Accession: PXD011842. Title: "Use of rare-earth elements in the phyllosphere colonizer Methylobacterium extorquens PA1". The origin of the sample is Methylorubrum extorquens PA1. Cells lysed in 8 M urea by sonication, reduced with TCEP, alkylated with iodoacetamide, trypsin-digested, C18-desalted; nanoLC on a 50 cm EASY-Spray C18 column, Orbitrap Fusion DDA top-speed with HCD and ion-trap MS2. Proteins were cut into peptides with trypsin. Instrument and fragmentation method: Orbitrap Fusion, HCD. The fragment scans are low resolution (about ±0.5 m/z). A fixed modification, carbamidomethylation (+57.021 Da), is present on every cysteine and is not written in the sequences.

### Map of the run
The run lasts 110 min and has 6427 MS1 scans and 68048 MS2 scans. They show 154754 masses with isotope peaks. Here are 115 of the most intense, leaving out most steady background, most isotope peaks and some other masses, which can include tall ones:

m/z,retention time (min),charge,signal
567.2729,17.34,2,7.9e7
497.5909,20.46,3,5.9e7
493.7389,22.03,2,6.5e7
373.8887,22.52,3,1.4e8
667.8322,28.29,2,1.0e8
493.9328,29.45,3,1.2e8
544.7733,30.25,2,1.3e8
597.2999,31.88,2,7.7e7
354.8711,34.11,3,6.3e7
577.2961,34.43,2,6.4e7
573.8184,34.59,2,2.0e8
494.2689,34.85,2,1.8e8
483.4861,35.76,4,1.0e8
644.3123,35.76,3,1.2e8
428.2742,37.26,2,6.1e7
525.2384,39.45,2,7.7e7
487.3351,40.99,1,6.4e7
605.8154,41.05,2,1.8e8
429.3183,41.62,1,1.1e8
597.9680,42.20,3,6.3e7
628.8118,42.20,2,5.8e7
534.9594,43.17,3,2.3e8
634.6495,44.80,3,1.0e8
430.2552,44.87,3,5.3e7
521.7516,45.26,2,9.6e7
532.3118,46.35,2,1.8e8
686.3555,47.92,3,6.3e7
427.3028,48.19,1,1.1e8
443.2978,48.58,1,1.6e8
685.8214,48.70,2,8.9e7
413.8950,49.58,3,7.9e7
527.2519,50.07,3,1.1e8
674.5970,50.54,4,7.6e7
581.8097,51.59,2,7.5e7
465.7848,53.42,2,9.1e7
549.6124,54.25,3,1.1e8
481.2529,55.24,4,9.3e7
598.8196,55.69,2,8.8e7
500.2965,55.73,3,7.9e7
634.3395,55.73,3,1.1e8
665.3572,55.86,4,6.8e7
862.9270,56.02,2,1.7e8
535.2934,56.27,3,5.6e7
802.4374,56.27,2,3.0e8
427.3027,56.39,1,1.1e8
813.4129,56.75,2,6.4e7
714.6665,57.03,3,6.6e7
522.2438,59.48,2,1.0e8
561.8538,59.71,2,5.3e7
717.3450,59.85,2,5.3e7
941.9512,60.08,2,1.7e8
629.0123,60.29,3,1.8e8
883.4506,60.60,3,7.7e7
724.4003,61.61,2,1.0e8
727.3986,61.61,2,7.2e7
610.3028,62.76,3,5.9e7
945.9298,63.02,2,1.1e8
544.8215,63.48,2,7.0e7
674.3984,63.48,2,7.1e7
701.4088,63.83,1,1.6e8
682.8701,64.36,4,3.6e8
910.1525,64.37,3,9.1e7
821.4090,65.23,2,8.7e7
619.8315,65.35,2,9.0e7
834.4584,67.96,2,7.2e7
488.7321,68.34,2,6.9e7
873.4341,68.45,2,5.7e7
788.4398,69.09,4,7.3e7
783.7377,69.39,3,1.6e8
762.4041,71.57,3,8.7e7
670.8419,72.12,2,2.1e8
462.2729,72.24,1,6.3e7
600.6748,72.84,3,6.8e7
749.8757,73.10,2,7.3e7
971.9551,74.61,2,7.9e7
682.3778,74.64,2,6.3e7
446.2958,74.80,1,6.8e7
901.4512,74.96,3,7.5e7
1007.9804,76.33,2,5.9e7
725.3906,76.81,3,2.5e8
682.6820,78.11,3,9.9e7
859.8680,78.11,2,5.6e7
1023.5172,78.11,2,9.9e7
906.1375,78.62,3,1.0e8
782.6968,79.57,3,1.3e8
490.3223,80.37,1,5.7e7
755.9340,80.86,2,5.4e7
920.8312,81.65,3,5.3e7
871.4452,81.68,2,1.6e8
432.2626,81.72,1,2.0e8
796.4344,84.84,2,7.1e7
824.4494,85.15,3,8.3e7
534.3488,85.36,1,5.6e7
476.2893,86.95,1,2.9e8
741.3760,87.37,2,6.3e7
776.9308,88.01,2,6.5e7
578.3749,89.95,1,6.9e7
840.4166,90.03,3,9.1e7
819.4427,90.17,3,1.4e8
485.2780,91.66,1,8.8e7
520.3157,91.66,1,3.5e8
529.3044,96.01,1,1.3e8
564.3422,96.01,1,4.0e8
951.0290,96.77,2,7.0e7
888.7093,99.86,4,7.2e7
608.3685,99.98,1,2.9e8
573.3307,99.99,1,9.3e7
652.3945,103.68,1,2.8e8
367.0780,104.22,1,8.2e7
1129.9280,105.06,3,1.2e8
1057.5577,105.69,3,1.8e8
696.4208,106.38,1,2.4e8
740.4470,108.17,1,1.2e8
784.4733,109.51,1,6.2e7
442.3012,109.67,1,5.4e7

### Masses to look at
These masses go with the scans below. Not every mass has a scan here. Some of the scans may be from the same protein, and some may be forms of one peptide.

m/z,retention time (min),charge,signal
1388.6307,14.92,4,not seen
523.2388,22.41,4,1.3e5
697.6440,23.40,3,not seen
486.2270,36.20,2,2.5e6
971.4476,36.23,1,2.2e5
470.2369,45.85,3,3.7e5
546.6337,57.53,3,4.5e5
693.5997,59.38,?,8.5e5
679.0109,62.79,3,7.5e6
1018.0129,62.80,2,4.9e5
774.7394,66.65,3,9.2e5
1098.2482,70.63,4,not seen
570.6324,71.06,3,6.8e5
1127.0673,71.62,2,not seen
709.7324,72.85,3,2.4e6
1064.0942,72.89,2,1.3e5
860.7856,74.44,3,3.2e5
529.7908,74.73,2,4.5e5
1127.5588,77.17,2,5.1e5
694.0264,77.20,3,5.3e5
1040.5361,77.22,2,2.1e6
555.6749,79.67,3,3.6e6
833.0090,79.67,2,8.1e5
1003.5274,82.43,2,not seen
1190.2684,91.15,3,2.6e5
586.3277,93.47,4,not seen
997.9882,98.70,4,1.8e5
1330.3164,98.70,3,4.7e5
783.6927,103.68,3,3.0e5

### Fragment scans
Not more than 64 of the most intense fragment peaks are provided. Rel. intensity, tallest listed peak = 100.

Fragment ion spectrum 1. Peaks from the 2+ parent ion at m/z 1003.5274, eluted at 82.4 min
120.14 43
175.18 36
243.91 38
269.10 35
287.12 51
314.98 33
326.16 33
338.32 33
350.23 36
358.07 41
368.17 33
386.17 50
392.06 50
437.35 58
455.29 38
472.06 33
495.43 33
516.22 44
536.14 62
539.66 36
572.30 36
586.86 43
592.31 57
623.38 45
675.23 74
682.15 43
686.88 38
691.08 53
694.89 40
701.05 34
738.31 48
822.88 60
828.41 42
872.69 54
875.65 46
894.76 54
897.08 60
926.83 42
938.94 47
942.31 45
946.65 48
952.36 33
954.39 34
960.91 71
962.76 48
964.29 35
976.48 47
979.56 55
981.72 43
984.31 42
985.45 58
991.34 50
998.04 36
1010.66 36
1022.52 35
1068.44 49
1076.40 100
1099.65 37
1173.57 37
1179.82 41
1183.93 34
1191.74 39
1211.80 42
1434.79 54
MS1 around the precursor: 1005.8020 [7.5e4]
Assigned peaks:
mz,ion
269.10,b3-H2O
287.12,b3
368.17,b4-H2O
386.17,b4
455.29,b5-H2O
572.30,b6
592.31,y5
875.65,y8
976.48,y9
1434.79,y13
Leading candidate: ANTVSVIDTETLAVTGTWK - good, 90%

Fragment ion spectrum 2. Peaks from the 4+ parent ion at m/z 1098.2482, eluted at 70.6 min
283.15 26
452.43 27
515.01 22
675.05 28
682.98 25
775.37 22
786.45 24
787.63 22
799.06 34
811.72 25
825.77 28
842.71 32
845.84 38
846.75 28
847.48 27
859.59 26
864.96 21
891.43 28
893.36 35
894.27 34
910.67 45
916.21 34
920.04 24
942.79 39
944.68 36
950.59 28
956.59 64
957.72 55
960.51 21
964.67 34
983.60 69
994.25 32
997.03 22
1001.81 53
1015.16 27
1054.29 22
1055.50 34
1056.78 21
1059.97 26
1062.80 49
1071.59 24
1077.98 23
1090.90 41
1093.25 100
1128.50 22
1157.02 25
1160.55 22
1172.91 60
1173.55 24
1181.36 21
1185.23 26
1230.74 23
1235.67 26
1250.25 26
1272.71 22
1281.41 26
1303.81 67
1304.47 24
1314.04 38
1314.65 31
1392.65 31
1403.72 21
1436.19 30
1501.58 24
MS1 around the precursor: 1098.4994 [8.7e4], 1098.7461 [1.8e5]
Assigned peaks:
mz,ion
682.98,y19^3
786.45,y7
891.43,a8
956.59,y9
1054.29,b27^3
1055.50,y10
1062.80,b18^2
1090.90,b19^2
1172.91,b20^2
Leading candidate: NSLHPIQEAFVEHDAFQCGYCTPGQLCSSVGLMNEGHAK with an M+1 precursor - tentative, 55% / something else - tentative, 45%

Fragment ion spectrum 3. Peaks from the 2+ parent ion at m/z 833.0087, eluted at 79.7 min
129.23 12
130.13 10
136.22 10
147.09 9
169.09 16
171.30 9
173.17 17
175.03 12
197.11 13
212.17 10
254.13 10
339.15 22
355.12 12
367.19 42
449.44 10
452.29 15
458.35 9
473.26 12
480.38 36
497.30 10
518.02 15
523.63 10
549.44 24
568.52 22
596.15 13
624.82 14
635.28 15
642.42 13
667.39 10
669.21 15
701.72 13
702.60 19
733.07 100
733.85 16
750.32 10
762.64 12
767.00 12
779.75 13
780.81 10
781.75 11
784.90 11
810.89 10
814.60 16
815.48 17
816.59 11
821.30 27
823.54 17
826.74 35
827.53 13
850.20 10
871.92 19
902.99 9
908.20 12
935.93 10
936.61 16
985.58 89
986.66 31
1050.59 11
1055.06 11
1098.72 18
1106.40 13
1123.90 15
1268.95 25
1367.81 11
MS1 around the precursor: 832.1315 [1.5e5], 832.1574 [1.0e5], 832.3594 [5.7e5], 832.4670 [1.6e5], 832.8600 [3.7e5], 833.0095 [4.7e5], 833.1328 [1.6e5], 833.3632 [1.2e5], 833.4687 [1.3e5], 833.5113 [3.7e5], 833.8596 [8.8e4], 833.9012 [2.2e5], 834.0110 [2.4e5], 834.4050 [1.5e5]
Assigned peaks:
mz,ion
129.23,y1-H2O
147.09,y1
173.17,a2
458.35,y4-NH3
549.44,b6-H2O
635.28,y12^2
702.60,y7
733.07,y14^2
985.58,y9
986.66,y9 M+1
1098.72,y10
1268.95,y12
1367.81,y13
Leading candidate: SIPVGLLPWGVAISKK - good, 90%

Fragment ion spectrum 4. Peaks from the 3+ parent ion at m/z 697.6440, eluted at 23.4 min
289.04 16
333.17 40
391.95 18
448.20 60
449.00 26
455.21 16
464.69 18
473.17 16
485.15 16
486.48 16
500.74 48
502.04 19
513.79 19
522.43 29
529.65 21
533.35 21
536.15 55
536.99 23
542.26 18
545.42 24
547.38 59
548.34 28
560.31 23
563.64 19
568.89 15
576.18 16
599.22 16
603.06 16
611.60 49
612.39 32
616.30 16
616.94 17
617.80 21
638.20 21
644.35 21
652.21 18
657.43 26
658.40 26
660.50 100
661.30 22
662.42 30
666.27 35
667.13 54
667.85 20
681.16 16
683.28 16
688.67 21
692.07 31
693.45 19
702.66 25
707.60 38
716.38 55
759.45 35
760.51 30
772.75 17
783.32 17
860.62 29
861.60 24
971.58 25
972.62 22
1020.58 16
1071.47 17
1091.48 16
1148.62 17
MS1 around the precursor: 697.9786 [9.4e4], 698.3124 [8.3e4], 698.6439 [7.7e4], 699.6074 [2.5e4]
Assigned peaks:
mz,ion
333.17,y3
448.20,y4
500.74,b9^2
536.15,b10^2
547.38,y5
548.34,y5 M+1
616.30,b11^2
638.20,b6-NH3
660.50,y6
667.13,b12^2
692.07,precursor-H2O^3
707.60,b13-H2O^2
716.38,b13^2
759.45,y7
772.75,b14^2
783.32,b7
860.62,y8
1020.58,y9
1071.47,b10
1091.48,y10
1148.62,y11
Leading candidate: KGCDHGQCGACTVLVN(deam)GTR - firm, 98%

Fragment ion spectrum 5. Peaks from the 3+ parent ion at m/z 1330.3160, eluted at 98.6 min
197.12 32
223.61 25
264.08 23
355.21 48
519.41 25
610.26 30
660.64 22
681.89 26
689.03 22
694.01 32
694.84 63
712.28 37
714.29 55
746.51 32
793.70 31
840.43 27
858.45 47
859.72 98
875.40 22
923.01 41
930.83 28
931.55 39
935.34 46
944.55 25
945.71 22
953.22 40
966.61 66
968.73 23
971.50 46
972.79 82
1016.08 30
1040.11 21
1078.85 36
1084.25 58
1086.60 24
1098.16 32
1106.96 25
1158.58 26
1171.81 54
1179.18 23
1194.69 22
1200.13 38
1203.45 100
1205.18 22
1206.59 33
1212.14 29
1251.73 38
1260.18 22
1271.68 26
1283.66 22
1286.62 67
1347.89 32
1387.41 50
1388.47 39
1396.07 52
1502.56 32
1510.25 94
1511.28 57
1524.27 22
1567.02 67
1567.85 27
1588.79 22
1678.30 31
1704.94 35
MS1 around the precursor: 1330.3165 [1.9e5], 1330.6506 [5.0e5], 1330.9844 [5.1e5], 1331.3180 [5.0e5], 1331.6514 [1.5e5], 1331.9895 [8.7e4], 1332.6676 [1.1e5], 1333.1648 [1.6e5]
Assigned peaks:
mz,ion
746.51,y6
840.43,b8-H2O or y22^3
858.45,b8
859.72,y7
930.83,y25^3 or y16^2
966.61,y17^2
971.50,b9
972.79,y8
1016.08,y18^2
1283.66,y11-NH3
1396.07,y25^2
Leading candidate: SGPDPEQFILDQSGNPLYVANEDDSQVTILDIEKNK - good, 90%

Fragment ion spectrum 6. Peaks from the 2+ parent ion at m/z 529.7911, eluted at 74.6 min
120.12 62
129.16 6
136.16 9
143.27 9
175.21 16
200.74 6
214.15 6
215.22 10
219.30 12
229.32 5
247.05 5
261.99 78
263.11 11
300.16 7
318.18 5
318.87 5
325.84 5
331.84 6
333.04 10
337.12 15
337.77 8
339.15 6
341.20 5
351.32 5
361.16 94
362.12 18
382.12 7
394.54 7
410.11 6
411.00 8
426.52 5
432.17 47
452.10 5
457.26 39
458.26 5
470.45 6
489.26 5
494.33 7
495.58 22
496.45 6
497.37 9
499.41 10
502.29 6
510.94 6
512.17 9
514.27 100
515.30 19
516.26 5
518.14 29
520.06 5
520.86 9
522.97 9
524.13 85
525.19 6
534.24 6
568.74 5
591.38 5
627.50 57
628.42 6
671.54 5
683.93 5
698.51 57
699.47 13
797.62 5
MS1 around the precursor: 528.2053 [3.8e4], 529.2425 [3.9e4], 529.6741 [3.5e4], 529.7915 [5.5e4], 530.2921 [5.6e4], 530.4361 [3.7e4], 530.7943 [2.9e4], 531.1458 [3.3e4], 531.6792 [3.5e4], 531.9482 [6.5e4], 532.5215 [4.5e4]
Assigned peaks:
mz,ion
120.12,F immonium
175.21,y1
261.99,b2
333.04,a3
361.16,b3
362.12,b3 M+1
432.17,b4
457.26,y4
458.26,y4 M+1
514.27,y5
515.30,y5 M+1
520.86,precursor-H2O^2
627.50,y6
628.42,y6 M+1
698.51,y7
Leading candidate: (carb)-AFVALGPANR - good, 85% / something else - speculative, 15%

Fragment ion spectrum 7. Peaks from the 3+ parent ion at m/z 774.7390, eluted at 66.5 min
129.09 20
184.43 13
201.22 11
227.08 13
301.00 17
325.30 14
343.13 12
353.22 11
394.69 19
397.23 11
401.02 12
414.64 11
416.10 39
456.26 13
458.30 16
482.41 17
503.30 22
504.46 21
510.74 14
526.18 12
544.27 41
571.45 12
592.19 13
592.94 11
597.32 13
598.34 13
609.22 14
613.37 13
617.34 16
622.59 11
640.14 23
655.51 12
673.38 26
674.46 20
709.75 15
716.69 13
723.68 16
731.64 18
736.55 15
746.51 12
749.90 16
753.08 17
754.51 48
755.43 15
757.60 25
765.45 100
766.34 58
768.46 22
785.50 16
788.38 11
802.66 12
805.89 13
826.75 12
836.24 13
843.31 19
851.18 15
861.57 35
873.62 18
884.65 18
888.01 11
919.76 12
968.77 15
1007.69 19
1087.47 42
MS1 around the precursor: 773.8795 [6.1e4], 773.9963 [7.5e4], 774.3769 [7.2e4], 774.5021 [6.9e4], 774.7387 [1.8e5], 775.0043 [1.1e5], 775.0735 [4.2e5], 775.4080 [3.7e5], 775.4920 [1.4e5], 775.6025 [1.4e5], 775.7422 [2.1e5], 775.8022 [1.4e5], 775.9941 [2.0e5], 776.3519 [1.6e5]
Assigned peaks:
mz,ion
129.09,y1-H2O
416.10,y4
503.30,y5
526.18,b5
544.27,y11^2
598.34,y6-H2O
655.51,b6
673.38,y7
731.64,b14^2
736.55,y15^2 or b7-H2O
754.51,b7
755.43,b7 M+1
861.57,y9
1007.69,b10
1087.47,y11
Leading candidate: NKVLAEVPVGVEPEGMGLSPDGK - firm, 99%

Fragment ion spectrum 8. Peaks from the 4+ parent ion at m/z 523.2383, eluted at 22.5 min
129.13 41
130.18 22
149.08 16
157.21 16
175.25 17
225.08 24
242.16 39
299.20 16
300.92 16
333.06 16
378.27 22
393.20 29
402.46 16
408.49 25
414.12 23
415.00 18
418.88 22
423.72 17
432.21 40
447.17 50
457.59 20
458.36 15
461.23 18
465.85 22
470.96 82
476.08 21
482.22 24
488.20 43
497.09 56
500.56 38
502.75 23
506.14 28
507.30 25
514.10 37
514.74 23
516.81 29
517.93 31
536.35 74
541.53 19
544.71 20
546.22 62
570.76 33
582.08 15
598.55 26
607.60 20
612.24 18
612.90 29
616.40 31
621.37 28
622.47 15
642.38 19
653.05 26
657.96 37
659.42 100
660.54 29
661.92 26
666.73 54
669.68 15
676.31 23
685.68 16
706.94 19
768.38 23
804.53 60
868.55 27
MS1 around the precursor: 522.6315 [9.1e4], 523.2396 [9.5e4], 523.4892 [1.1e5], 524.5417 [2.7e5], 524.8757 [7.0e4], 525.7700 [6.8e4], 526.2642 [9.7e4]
Compared with scan 4, the neutral mass is about 0.99 Da lighter. Shared peaks include scan 4's b9^2, b10^2, b11^2, b12^2 and y3.
Assigned peaks:
mz,ion
175.25,y1
333.06,y3
447.17,y4
461.23,b4
500.56,b9^2
536.35,b10^2
546.22,y5
616.40,b11^2
659.42,y6
660.54,y6 M+1
666.73,b12^2
Leading candidate: KGCDHGQCGACTVLVNGTR - firm, 99%

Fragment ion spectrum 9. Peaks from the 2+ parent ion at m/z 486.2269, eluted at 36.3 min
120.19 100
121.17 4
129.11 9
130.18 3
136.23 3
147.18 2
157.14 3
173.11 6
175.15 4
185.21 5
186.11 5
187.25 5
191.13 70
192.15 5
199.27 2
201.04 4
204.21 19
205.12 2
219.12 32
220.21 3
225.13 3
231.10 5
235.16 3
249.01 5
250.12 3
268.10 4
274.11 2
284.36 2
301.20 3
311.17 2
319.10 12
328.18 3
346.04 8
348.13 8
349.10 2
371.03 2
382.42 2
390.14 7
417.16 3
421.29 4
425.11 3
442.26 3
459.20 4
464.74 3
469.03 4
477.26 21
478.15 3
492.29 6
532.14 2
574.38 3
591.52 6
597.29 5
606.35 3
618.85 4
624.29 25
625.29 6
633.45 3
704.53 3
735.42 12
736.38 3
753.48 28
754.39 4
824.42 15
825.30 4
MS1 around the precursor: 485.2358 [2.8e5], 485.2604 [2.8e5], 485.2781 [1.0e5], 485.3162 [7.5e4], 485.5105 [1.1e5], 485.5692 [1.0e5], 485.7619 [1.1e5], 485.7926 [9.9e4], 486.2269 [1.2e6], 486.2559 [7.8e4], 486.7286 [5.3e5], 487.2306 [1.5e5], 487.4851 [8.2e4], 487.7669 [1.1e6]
Assigned peaks:
mz,ion
129.11,y1-H2O
147.18,y1
186.11,y2-H2O
191.13,a2
201.04,b2-H2O
204.21,y2
219.12,b2
301.20,y3-H2O
319.10,y3
348.13,b3
390.14,y4
459.20,y5-H2O
606.35,y6-H2O
624.29,y6
735.42,y7-H2O
753.48,y7
754.39,y7 M+1
824.42,y8
Leading candidate: FAEFSADGK - firm, 99%

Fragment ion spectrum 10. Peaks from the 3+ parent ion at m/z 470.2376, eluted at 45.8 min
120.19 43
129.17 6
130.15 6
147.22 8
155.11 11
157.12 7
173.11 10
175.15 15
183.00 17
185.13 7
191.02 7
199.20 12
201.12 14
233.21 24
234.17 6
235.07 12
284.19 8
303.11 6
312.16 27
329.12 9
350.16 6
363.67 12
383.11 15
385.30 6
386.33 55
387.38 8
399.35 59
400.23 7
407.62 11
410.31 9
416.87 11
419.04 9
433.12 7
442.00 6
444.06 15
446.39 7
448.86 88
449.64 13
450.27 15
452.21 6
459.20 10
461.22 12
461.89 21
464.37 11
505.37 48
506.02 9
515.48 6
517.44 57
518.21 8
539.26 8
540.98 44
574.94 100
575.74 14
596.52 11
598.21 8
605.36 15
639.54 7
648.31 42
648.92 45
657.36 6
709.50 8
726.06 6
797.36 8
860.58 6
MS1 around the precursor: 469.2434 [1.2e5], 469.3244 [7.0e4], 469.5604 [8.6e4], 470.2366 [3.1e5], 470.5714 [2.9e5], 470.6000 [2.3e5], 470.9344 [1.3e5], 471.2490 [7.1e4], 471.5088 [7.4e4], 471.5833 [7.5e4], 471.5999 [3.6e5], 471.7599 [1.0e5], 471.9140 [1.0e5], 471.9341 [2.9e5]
Assigned peaks:
mz,ion
120.19,F immonium
157.12,y1-H2O
175.15,y1
233.21,a2
303.11,y3
386.33,y8^2
444.06,y9^2
464.37,precursor-H2O^3
505.37,b9^2
517.44,y10^2
539.26,y5-NH3
574.94,y11^2
648.31,y12^2
Leading candidate: IFDFDSGARPGAR - firm, 98%

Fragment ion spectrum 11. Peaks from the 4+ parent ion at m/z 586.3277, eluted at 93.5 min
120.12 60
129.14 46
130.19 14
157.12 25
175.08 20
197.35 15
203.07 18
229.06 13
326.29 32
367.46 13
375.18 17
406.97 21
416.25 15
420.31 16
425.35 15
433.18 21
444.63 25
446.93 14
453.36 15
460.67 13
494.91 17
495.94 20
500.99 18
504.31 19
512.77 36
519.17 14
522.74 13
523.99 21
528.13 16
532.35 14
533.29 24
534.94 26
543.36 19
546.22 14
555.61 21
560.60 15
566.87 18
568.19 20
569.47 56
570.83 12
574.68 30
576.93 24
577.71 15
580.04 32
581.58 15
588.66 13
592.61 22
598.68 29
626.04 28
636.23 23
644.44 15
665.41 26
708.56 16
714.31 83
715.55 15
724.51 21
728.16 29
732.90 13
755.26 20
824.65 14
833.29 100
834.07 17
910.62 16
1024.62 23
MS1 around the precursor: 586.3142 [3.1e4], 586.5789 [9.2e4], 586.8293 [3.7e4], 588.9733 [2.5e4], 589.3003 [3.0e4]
Assigned peaks:
mz,ion
120.12,F immonium
157.12,y1-H2O
175.08,y1
203.07,b2
375.18,y3
512.77,y9^2
569.47,y10^2
626.04,y11^2
714.31,y19^3
724.51,y6
728.16,y13^2
833.29,y15^2
910.62,y8
1024.62,y9
Leading candidate: SDFSLKPLGFLLNADHLVTVR - firm, 99%

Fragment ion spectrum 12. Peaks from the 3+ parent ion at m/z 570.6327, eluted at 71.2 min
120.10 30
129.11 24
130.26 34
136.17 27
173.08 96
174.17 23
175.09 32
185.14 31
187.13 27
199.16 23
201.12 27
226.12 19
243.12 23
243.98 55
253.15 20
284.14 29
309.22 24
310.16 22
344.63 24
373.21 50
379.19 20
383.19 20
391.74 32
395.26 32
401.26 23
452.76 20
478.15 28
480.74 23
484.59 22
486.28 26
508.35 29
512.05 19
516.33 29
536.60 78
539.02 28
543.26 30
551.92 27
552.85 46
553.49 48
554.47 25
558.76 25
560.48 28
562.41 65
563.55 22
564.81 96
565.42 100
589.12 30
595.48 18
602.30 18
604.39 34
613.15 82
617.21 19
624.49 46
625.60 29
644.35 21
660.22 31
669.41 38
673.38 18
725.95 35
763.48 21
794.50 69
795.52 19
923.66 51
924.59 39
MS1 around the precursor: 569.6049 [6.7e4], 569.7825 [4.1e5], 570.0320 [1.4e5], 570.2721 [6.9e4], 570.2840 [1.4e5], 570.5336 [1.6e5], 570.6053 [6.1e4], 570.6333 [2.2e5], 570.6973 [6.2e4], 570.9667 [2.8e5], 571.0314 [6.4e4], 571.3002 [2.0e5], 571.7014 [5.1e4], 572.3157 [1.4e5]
Assigned peaks:
mz,ion
173.08,b2
175.09,y1
226.12,b3-H2O
243.98,b3
373.21,b4
383.19,y3
486.28,b5
512.05,y10^2
553.49,y5
562.41,y11^2
564.81,precursor-H2O^3
613.15,y12^2
624.49,y6
669.41,y13^2
794.50,y8
795.52,y8 M+1
923.66,y9
924.59,y9 M+1
Leading candidate: DGAEITTVEGLAGLAHR - firm, 99%

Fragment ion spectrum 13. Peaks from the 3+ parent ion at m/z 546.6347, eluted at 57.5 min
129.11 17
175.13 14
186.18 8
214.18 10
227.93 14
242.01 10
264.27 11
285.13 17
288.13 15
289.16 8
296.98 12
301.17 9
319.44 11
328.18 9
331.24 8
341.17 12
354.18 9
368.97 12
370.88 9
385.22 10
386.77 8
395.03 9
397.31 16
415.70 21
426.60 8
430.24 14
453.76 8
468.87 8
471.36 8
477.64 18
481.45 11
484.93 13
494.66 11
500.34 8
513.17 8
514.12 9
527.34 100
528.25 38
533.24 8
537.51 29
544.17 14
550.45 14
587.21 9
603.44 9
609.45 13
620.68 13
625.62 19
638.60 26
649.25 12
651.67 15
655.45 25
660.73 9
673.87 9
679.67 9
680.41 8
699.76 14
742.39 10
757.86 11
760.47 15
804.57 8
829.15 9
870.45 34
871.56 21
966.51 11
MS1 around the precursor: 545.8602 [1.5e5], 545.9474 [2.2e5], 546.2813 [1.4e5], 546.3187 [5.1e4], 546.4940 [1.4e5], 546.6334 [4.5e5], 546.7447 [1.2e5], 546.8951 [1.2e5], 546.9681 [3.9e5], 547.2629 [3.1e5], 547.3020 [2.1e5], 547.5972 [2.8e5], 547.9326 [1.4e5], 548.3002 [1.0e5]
Assigned peaks:
mz,ion
175.13,y1
264.27,y5^2
328.18,y6^2
331.24,y3
385.22,y7^2
397.31,b4
426.60,b8-H2O^2
430.24,y4
527.34,y5
528.25,y5 M+1
655.45,y6
673.87,b13-H2O^2
742.39,b7
870.45,b8
871.56,b8 M+1
Leading candidate: IPSVTDEQIQPVGVR - firm, 99%

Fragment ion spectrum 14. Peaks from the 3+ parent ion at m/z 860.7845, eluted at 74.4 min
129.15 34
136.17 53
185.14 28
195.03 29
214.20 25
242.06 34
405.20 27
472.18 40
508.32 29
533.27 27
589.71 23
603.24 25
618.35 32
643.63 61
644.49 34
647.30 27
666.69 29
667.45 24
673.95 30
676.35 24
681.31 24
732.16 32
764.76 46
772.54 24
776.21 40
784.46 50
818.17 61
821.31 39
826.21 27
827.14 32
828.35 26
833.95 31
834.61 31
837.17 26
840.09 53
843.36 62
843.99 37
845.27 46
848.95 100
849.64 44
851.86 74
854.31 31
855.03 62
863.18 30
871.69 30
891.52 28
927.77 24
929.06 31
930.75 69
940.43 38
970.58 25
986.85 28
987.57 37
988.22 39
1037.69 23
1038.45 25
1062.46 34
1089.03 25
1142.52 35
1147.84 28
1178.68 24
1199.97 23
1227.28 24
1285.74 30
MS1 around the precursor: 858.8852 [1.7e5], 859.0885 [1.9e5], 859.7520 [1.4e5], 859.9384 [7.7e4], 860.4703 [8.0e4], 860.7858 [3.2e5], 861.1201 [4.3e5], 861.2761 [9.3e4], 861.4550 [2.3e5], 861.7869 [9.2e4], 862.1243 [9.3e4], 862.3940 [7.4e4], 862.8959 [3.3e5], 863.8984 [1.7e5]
Assigned peaks:
mz,ion
129.15,y1-H2O
136.17,Y immonium
214.20,a2
242.06,b2
405.20,b3
643.63,y12^2 or y6
772.54,y7
818.17,y23^3
855.03,precursor-H2O^3
871.69,y8
987.57,y19^2
1038.45,y20^2
1089.03,y21^2
1285.74,y12
Leading candidate: QLYTTN(deam)GTSNDVSVIDVEGLKVVK - tentative, 40% / QLYTTNGTSN(deam)DVSVIDVEGLKVVK - tentative, 40% / something else - speculative, 20%

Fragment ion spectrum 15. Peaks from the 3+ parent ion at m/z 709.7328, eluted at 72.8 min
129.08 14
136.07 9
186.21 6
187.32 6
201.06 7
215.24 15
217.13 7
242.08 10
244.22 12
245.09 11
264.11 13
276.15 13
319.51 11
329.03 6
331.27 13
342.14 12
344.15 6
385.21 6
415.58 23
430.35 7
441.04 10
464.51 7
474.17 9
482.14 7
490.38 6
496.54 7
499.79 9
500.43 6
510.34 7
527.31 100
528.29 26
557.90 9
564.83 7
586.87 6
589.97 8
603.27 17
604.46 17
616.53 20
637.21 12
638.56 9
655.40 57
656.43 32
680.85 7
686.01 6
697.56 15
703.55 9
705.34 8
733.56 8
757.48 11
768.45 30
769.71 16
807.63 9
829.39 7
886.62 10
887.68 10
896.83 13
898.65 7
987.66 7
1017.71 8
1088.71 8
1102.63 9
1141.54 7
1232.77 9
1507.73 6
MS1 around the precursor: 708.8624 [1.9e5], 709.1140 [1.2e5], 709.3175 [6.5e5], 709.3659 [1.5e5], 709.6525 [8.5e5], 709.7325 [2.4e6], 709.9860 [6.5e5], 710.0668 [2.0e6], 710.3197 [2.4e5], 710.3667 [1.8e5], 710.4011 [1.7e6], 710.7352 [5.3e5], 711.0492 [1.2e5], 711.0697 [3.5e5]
Relative to scan 13, the neutral mass is about 489.29 Da heavier. Shared peaks include scan 13's y3, y4, y5, y5^2 and y6. Moved by the same mass: scan 13's b4 to 886.62 (b8 here).
Assigned peaks:
mz,ion
215.24,b2
264.11,y5^2
331.27,y3
344.15,b3-H2O
430.35,y4
490.38,b4
510.34,y5-NH3
527.31,y5
528.29,y5 M+1
603.27,b5
616.53,b11^2
638.56,y17^3 or y6-NH3
655.40,y6
656.43,y6 M+1
680.85,b12^2
705.34,y13-H2O^2
768.45,y7
886.62,b8
987.66,b9
1102.63,b10
1507.73,y14-NH3
Leading candidate: ITFKIPSVTDEQIQPVGVR - firm, 99%

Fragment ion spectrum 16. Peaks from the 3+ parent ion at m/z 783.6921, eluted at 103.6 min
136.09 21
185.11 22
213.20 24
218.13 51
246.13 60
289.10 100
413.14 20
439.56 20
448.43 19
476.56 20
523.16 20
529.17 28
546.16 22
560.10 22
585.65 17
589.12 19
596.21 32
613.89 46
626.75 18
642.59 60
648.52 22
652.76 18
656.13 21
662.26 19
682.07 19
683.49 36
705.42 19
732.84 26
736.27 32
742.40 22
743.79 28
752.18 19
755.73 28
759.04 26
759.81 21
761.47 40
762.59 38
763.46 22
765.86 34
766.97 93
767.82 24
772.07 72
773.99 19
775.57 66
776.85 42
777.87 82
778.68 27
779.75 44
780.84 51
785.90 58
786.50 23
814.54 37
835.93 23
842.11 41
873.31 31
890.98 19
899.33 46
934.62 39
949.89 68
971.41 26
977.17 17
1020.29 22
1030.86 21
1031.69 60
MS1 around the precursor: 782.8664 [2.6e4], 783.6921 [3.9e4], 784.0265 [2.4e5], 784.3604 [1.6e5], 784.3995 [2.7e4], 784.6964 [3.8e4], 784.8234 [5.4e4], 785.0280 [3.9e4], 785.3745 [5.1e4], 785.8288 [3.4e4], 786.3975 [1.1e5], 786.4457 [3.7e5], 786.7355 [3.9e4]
Assigned peaks:
mz,ion
136.09,Y immonium
218.13,b2
246.13,y2
289.10,b3
546.16,y5
683.49,y6
736.27,y13^2
777.87,precursor-H2O^3
814.54,y7
842.11,y15^2
899.33,y16^2
949.89,y17^2
Leading candidate: CGAYTNIVDAIEEVMHQGDAR - firm, 99%

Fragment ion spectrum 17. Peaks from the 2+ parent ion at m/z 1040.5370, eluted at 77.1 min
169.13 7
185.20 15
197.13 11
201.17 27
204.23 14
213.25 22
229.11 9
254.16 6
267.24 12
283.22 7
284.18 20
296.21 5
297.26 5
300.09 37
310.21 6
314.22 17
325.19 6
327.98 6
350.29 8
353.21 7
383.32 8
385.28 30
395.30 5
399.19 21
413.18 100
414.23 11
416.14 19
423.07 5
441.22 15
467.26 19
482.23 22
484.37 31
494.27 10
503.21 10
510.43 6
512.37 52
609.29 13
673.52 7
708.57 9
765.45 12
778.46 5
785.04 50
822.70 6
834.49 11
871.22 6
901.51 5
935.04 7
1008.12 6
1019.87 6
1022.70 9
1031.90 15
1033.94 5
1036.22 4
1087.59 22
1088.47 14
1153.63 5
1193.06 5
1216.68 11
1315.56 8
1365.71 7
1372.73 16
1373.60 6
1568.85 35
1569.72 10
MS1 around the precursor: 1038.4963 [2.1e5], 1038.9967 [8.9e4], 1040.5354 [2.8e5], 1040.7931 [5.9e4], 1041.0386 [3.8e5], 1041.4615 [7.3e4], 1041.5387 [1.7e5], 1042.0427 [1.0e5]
Against scan 7, this peptide measures about 242.14 Da lighter. Recurring here: that scan's y4, y5, y7 and y11. Moved by the same mass: scan 7's b5 to 284.18 (b3 here), b6 to 413.18 (b4 here), b7 to 512.37 (b5 here), b10 to 765.45 (b8 here).
Assigned peaks:
mz,ion
185.20,a2
204.23,y2
213.25,b2
267.24,b3-NH3
284.18,b3
385.28,a4
395.30,b4-H2O
399.19,y4-NH3
413.18,b4
414.23,b4 M+1
416.14,y4
484.37,a5
494.27,b5-H2O
503.21,y5
512.37,b5
673.52,y7
708.57,b7
765.45,b8
785.04,y16^2
834.49,y17^2
1031.90,precursor-H2O^2
1087.59,y11
1088.47,y11 M+1
1216.68,y12
1315.56,y13
1372.73,y14
1373.60,y14 M+1
1568.85,y16
1569.72,y16 M+1
Leading candidate: VLAEVPVGVEPEGMGLSPDGK - firm, 99%

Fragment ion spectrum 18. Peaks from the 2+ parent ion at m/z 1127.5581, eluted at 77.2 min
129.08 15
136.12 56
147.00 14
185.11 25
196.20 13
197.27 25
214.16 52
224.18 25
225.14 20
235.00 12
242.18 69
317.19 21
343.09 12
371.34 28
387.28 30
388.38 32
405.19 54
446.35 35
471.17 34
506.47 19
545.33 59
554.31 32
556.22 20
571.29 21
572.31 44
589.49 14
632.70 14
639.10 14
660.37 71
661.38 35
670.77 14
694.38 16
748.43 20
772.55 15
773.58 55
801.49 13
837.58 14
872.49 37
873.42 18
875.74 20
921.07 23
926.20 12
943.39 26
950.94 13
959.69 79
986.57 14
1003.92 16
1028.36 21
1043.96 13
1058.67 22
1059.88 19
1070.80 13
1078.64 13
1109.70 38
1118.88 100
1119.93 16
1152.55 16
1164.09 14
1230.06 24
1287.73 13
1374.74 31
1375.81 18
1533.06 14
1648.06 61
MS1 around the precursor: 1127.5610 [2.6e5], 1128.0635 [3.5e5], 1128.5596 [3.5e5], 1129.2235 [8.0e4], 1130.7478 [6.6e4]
Assigned peaks:
mz,ion
129.08,y1-H2O
136.12,Y immonium
147.00,y1
214.16,a2
224.18,b2-H2O
242.18,b2
317.19,y3
387.28,b3-H2O
405.19,b3
446.35,y4
506.47,b4
545.33,y5
589.49,b5-H2O
660.37,y6
661.38,y6 M+1
694.38,a6
773.58,y7
872.49,y8
873.42,y8 M+1
959.69,y9
1058.67,y10
1118.88,precursor-H2O^2
1287.73,y12
1374.74,y13
1375.81,y13 M+1
1648.06,y16
Leading candidate: QLYTTN(deam)GTSNDVSVIDVEGLK - good, 95%

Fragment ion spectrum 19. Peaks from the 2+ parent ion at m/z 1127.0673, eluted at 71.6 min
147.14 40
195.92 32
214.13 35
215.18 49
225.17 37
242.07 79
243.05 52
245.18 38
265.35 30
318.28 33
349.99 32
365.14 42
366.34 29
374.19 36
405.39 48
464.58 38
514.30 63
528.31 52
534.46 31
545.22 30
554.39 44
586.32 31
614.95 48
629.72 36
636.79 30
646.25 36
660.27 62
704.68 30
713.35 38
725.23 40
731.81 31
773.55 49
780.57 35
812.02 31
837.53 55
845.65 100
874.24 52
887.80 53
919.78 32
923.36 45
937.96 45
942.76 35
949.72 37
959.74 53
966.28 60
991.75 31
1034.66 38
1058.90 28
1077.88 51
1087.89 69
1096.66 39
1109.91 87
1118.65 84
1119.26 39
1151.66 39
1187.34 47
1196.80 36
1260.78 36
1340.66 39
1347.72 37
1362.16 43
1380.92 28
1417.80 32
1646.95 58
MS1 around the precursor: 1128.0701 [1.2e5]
Relative to scan 18, this peptide measures about 0.98 Da lighter. The peaks in common include scan 18's b2, b3, y1, y5, y6, y7, y9 and y10.
Assigned peaks:
mz,ion
147.14,y1
214.13,a2
225.17,b2-NH3
242.07,b2
405.39,b3
545.22,y5
660.27,y6
704.68,b6-NH3
773.55,y7
959.74,y9
1058.90,y10
1646.95,y16
Leading candidate: QLYTTNGTSNDVSVIDVEGLK - firm, 99%

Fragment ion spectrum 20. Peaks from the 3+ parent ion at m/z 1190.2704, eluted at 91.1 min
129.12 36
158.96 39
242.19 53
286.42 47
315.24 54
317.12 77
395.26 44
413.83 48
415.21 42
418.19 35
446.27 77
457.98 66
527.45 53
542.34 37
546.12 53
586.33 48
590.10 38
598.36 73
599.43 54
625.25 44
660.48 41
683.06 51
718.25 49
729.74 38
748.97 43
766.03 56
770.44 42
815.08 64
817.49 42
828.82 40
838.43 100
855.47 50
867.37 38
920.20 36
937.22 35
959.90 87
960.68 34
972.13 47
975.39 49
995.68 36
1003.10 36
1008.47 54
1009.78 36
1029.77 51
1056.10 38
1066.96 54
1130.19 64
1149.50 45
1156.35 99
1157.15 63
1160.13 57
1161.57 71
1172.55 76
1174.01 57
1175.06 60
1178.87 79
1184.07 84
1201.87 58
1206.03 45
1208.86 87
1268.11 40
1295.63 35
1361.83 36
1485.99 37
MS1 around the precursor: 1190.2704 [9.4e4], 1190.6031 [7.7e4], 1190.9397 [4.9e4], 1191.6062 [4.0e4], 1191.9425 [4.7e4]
Assigned peaks:
mz,ion
129.12,y1-H2O
158.96,W immonium
242.19,y2-H2O
317.12,y3
446.27,y4
527.45,b4
598.36,b5
660.48,y6
1184.07,precursor-H2O^3
1361.83,y25^2
1485.99,y27^2
Leading candidate: VWQLAFTPDEKQLYTTNGTSNDVSVIDVEGLK with an M+1 precursor - good, 85% / something else - speculative, 15%

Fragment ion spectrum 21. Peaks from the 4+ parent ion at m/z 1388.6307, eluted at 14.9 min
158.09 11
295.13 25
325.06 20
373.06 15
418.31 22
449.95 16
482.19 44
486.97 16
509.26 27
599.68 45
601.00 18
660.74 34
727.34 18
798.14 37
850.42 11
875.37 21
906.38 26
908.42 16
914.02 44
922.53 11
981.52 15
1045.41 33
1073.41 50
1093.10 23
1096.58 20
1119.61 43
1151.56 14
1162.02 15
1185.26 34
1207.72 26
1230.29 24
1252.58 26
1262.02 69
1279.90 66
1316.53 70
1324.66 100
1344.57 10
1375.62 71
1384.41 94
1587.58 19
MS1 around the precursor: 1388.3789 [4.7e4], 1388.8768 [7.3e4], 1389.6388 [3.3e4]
Assigned peaks: none
Leading candidate: unknown

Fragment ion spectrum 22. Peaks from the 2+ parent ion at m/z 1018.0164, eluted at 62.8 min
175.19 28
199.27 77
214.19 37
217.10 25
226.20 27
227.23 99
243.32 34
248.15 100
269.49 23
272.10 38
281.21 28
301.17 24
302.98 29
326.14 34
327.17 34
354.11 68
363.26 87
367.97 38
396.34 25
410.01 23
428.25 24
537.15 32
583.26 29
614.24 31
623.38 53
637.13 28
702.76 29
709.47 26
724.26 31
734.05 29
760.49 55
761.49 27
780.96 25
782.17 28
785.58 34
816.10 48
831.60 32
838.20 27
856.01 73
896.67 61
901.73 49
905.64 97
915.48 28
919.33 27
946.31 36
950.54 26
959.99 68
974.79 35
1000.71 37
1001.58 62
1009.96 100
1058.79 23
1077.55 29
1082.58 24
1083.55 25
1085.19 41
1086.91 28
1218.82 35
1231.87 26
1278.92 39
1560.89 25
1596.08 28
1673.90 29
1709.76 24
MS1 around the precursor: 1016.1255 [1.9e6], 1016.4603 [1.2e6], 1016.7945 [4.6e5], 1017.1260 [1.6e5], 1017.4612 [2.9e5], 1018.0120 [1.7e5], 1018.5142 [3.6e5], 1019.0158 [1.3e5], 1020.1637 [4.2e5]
Assigned peaks:
mz,ion
199.27,a2
227.23,b2
248.15,y2
363.26,y3
623.38,y5
760.49,y6
761.49,y6 M+1
831.60,y7
1709.76,y15
Leading candidate: ILVNTSETTNMAHFIDTK - firm, 99%

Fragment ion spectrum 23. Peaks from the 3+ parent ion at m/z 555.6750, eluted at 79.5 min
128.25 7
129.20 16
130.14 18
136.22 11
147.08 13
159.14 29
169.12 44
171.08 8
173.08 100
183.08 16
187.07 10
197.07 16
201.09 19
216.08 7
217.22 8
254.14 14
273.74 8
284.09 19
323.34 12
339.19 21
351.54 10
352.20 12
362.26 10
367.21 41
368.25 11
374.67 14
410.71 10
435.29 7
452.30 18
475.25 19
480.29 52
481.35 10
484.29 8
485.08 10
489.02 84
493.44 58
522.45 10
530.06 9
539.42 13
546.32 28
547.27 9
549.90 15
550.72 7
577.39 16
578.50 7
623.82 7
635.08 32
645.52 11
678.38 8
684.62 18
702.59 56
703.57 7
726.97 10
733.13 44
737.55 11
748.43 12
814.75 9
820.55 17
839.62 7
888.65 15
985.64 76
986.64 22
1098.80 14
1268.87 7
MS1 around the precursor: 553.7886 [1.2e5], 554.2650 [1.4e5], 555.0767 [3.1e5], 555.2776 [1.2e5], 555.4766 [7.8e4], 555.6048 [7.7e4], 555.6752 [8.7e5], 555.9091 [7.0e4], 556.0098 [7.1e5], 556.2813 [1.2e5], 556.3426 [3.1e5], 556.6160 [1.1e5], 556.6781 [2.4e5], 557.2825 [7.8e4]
The same neutral mass as scan 3, at another charge and at about the same time. Recurring here: that scan's y1, y7, y9, y12, y12^2 and y14^2.
Assigned peaks:
mz,ion
130.14,y1-NH3
147.08,y1
159.14,W immonium
173.08,a2
183.08,b2-H2O
201.09,b2
273.74,y5^2
323.34,y6^2 or y9-H2O^3
362.26,y3
367.21,y10^3
475.25,y4
484.29,y9-H2O^2
489.02,y14^3
493.44,y9^2
546.32,y5
547.27,y5 M+1
635.08,y12^2
645.52,y6
684.62,y13^2
702.59,y7
703.57,y7 M+1
733.13,y14^2
888.65,y8
985.64,y9
986.64,y9 M+1
1268.87,y12
Leading candidate: SIPVGLLPWGVAISKK - firm, 99%

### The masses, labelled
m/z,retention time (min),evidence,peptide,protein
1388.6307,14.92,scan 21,unknown,-
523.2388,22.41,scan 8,KGCDHGQCGACTVLVNGTR,(2Fe-2S)-binding protein (A0A1S1NYV0)
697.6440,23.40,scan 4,KGCDHGQCGACTVLVN(deam)GTR,(2Fe-2S)-binding protein (A0A1S1NYV0)
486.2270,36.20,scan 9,FAEFSADGK,YVTN family beta-propeller repeat protein (A0A1S1P2F5)
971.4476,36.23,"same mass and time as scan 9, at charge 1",FAEFSADGK,YVTN family beta-propeller repeat protein (A0A1S1P2F5)
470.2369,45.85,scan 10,IFDFDSGARPGAR,Magnesium transport protein CorA (A0AAX3WHN1)
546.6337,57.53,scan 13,IPSVTDEQIQPVGVR,YVTN family beta-propeller repeat protein (A0A1S1P2F5)
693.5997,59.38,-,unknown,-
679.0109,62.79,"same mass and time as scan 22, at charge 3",ILVNTSETTNMAHFIDTK,YVTN family beta-propeller repeat protein (A0A1S1P2F5)
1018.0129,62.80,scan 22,ILVNTSETTNMAHFIDTK,YVTN family beta-propeller repeat protein (A0A1S1P2F5)
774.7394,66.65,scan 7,NKVLAEVPVGVEPEGMGLSPDGK,YVTN family beta-propeller repeat protein (A0A1S1P2F5)
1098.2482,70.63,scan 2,NSLHPIQEAFVEHDAFQCGYCTPGQLCSSVGLMNEGHAK with an M+1 precursor (uncertain),"(2Fe-2S)-binding protein (A0A1S1NYV0), if the peptide is right"
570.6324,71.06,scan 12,DGAEITTVEGLAGLAHR,(2Fe-2S)-binding protein (A0A1S1NYV0)
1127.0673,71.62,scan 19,QLYTTNGTSNDVSVIDVEGLK,YVTN family beta-propeller repeat protein (A0A1S1P2F5)
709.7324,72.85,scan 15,ITFKIPSVTDEQIQPVGVR,YVTN family beta-propeller repeat protein (A0A1S1P2F5)
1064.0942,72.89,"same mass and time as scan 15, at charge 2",ITFKIPSVTDEQIQPVGVR,YVTN family beta-propeller repeat protein (A0A1S1P2F5)
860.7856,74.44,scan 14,QLYTTN(deam)GTSNDVSVIDVEGLKVVK (site uncertain),YVTN family beta-propeller repeat protein (A0A1S1P2F5)
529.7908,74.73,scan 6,(carb)-AFVALGPANR,YVTN family beta-propeller repeat protein (A0A1S1P2F5)
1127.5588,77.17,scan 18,QLYTTN(deam)GTSNDVSVIDVEGLK,YVTN family beta-propeller repeat protein (A0A1S1P2F5)
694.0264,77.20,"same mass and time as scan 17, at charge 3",VLAEVPVGVEPEGMGLSPDGK,YVTN family beta-propeller repeat protein (A0A1S1P2F5)
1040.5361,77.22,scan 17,VLAEVPVGVEPEGMGLSPDGK,YVTN family beta-propeller repeat protein (A0A1S1P2F5)
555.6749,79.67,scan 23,SIPVGLLPWGVAISKK,YVTN family beta-propeller repeat protein (A0A1S1P2F5)
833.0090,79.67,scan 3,SIPVGLLPWGVAISKK,YVTN family beta-propeller repeat protein (A0A1S1P2F5)
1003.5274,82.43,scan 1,ANTVSVIDTETLAVTGTWK,YVTN family beta-propeller repeat protein (A0A1S1P2F5)
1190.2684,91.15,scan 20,VWQLAFTPDEKQLYTTNGTSNDVSVIDVEGLK with an M+1 precursor,YVTN family beta-propeller repeat protein (A0A1S1P2F5)
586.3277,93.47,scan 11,SDFSLKPLGFLLNADHLVTVR,Magnesium transport protein CorA (A0AAX3WHN1)
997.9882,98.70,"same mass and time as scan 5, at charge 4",SGPDPEQFILDQSGNPLYVANEDDSQVTILDIEKNK,YVTN family beta-propeller repeat protein (A0A1S1P2F5)
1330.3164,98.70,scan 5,SGPDPEQFILDQSGNPLYVANEDDSQVTILDIEKNK,YVTN family beta-propeller repeat protein (A0A1S1P2F5)
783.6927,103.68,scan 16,CGAYTNIVDAIEEVMHQGDAR,(2Fe-2S)-binding protein (A0A1S1NYV0)

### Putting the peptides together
- Scans 1, 3, 5, 6, 7, 9, 13, 14, 15, 17, 18, 19, 20, 22 and 23: 13 peptides of YVTN family beta-propeller repeat protein (BK022_23925, A0A1S1P2F5, Methylorubrum extorquens). These scans cover residues 37-55, 98-172, 188-196, 222-240, 248-257 and 278-328 of its 328 residues.
- Scans 4, 8, 12 and 16: 3 peptides of (2Fe-2S)-binding protein (BK022_15770, A0A1S1NYV0, Methylorubrum extorquens). These scans cover residues 50-68, 80-96 and 154-174 of its 174 residues. Scan 2 may belong here too.
- Scans 10 and 11: 2 peptides of Magnesium transport protein CorA (KEC54_27280, A0AAX3WHN1, Methylorubrum extorquens). These scans cover residues 84-104 and 161-173 of its 334 residues.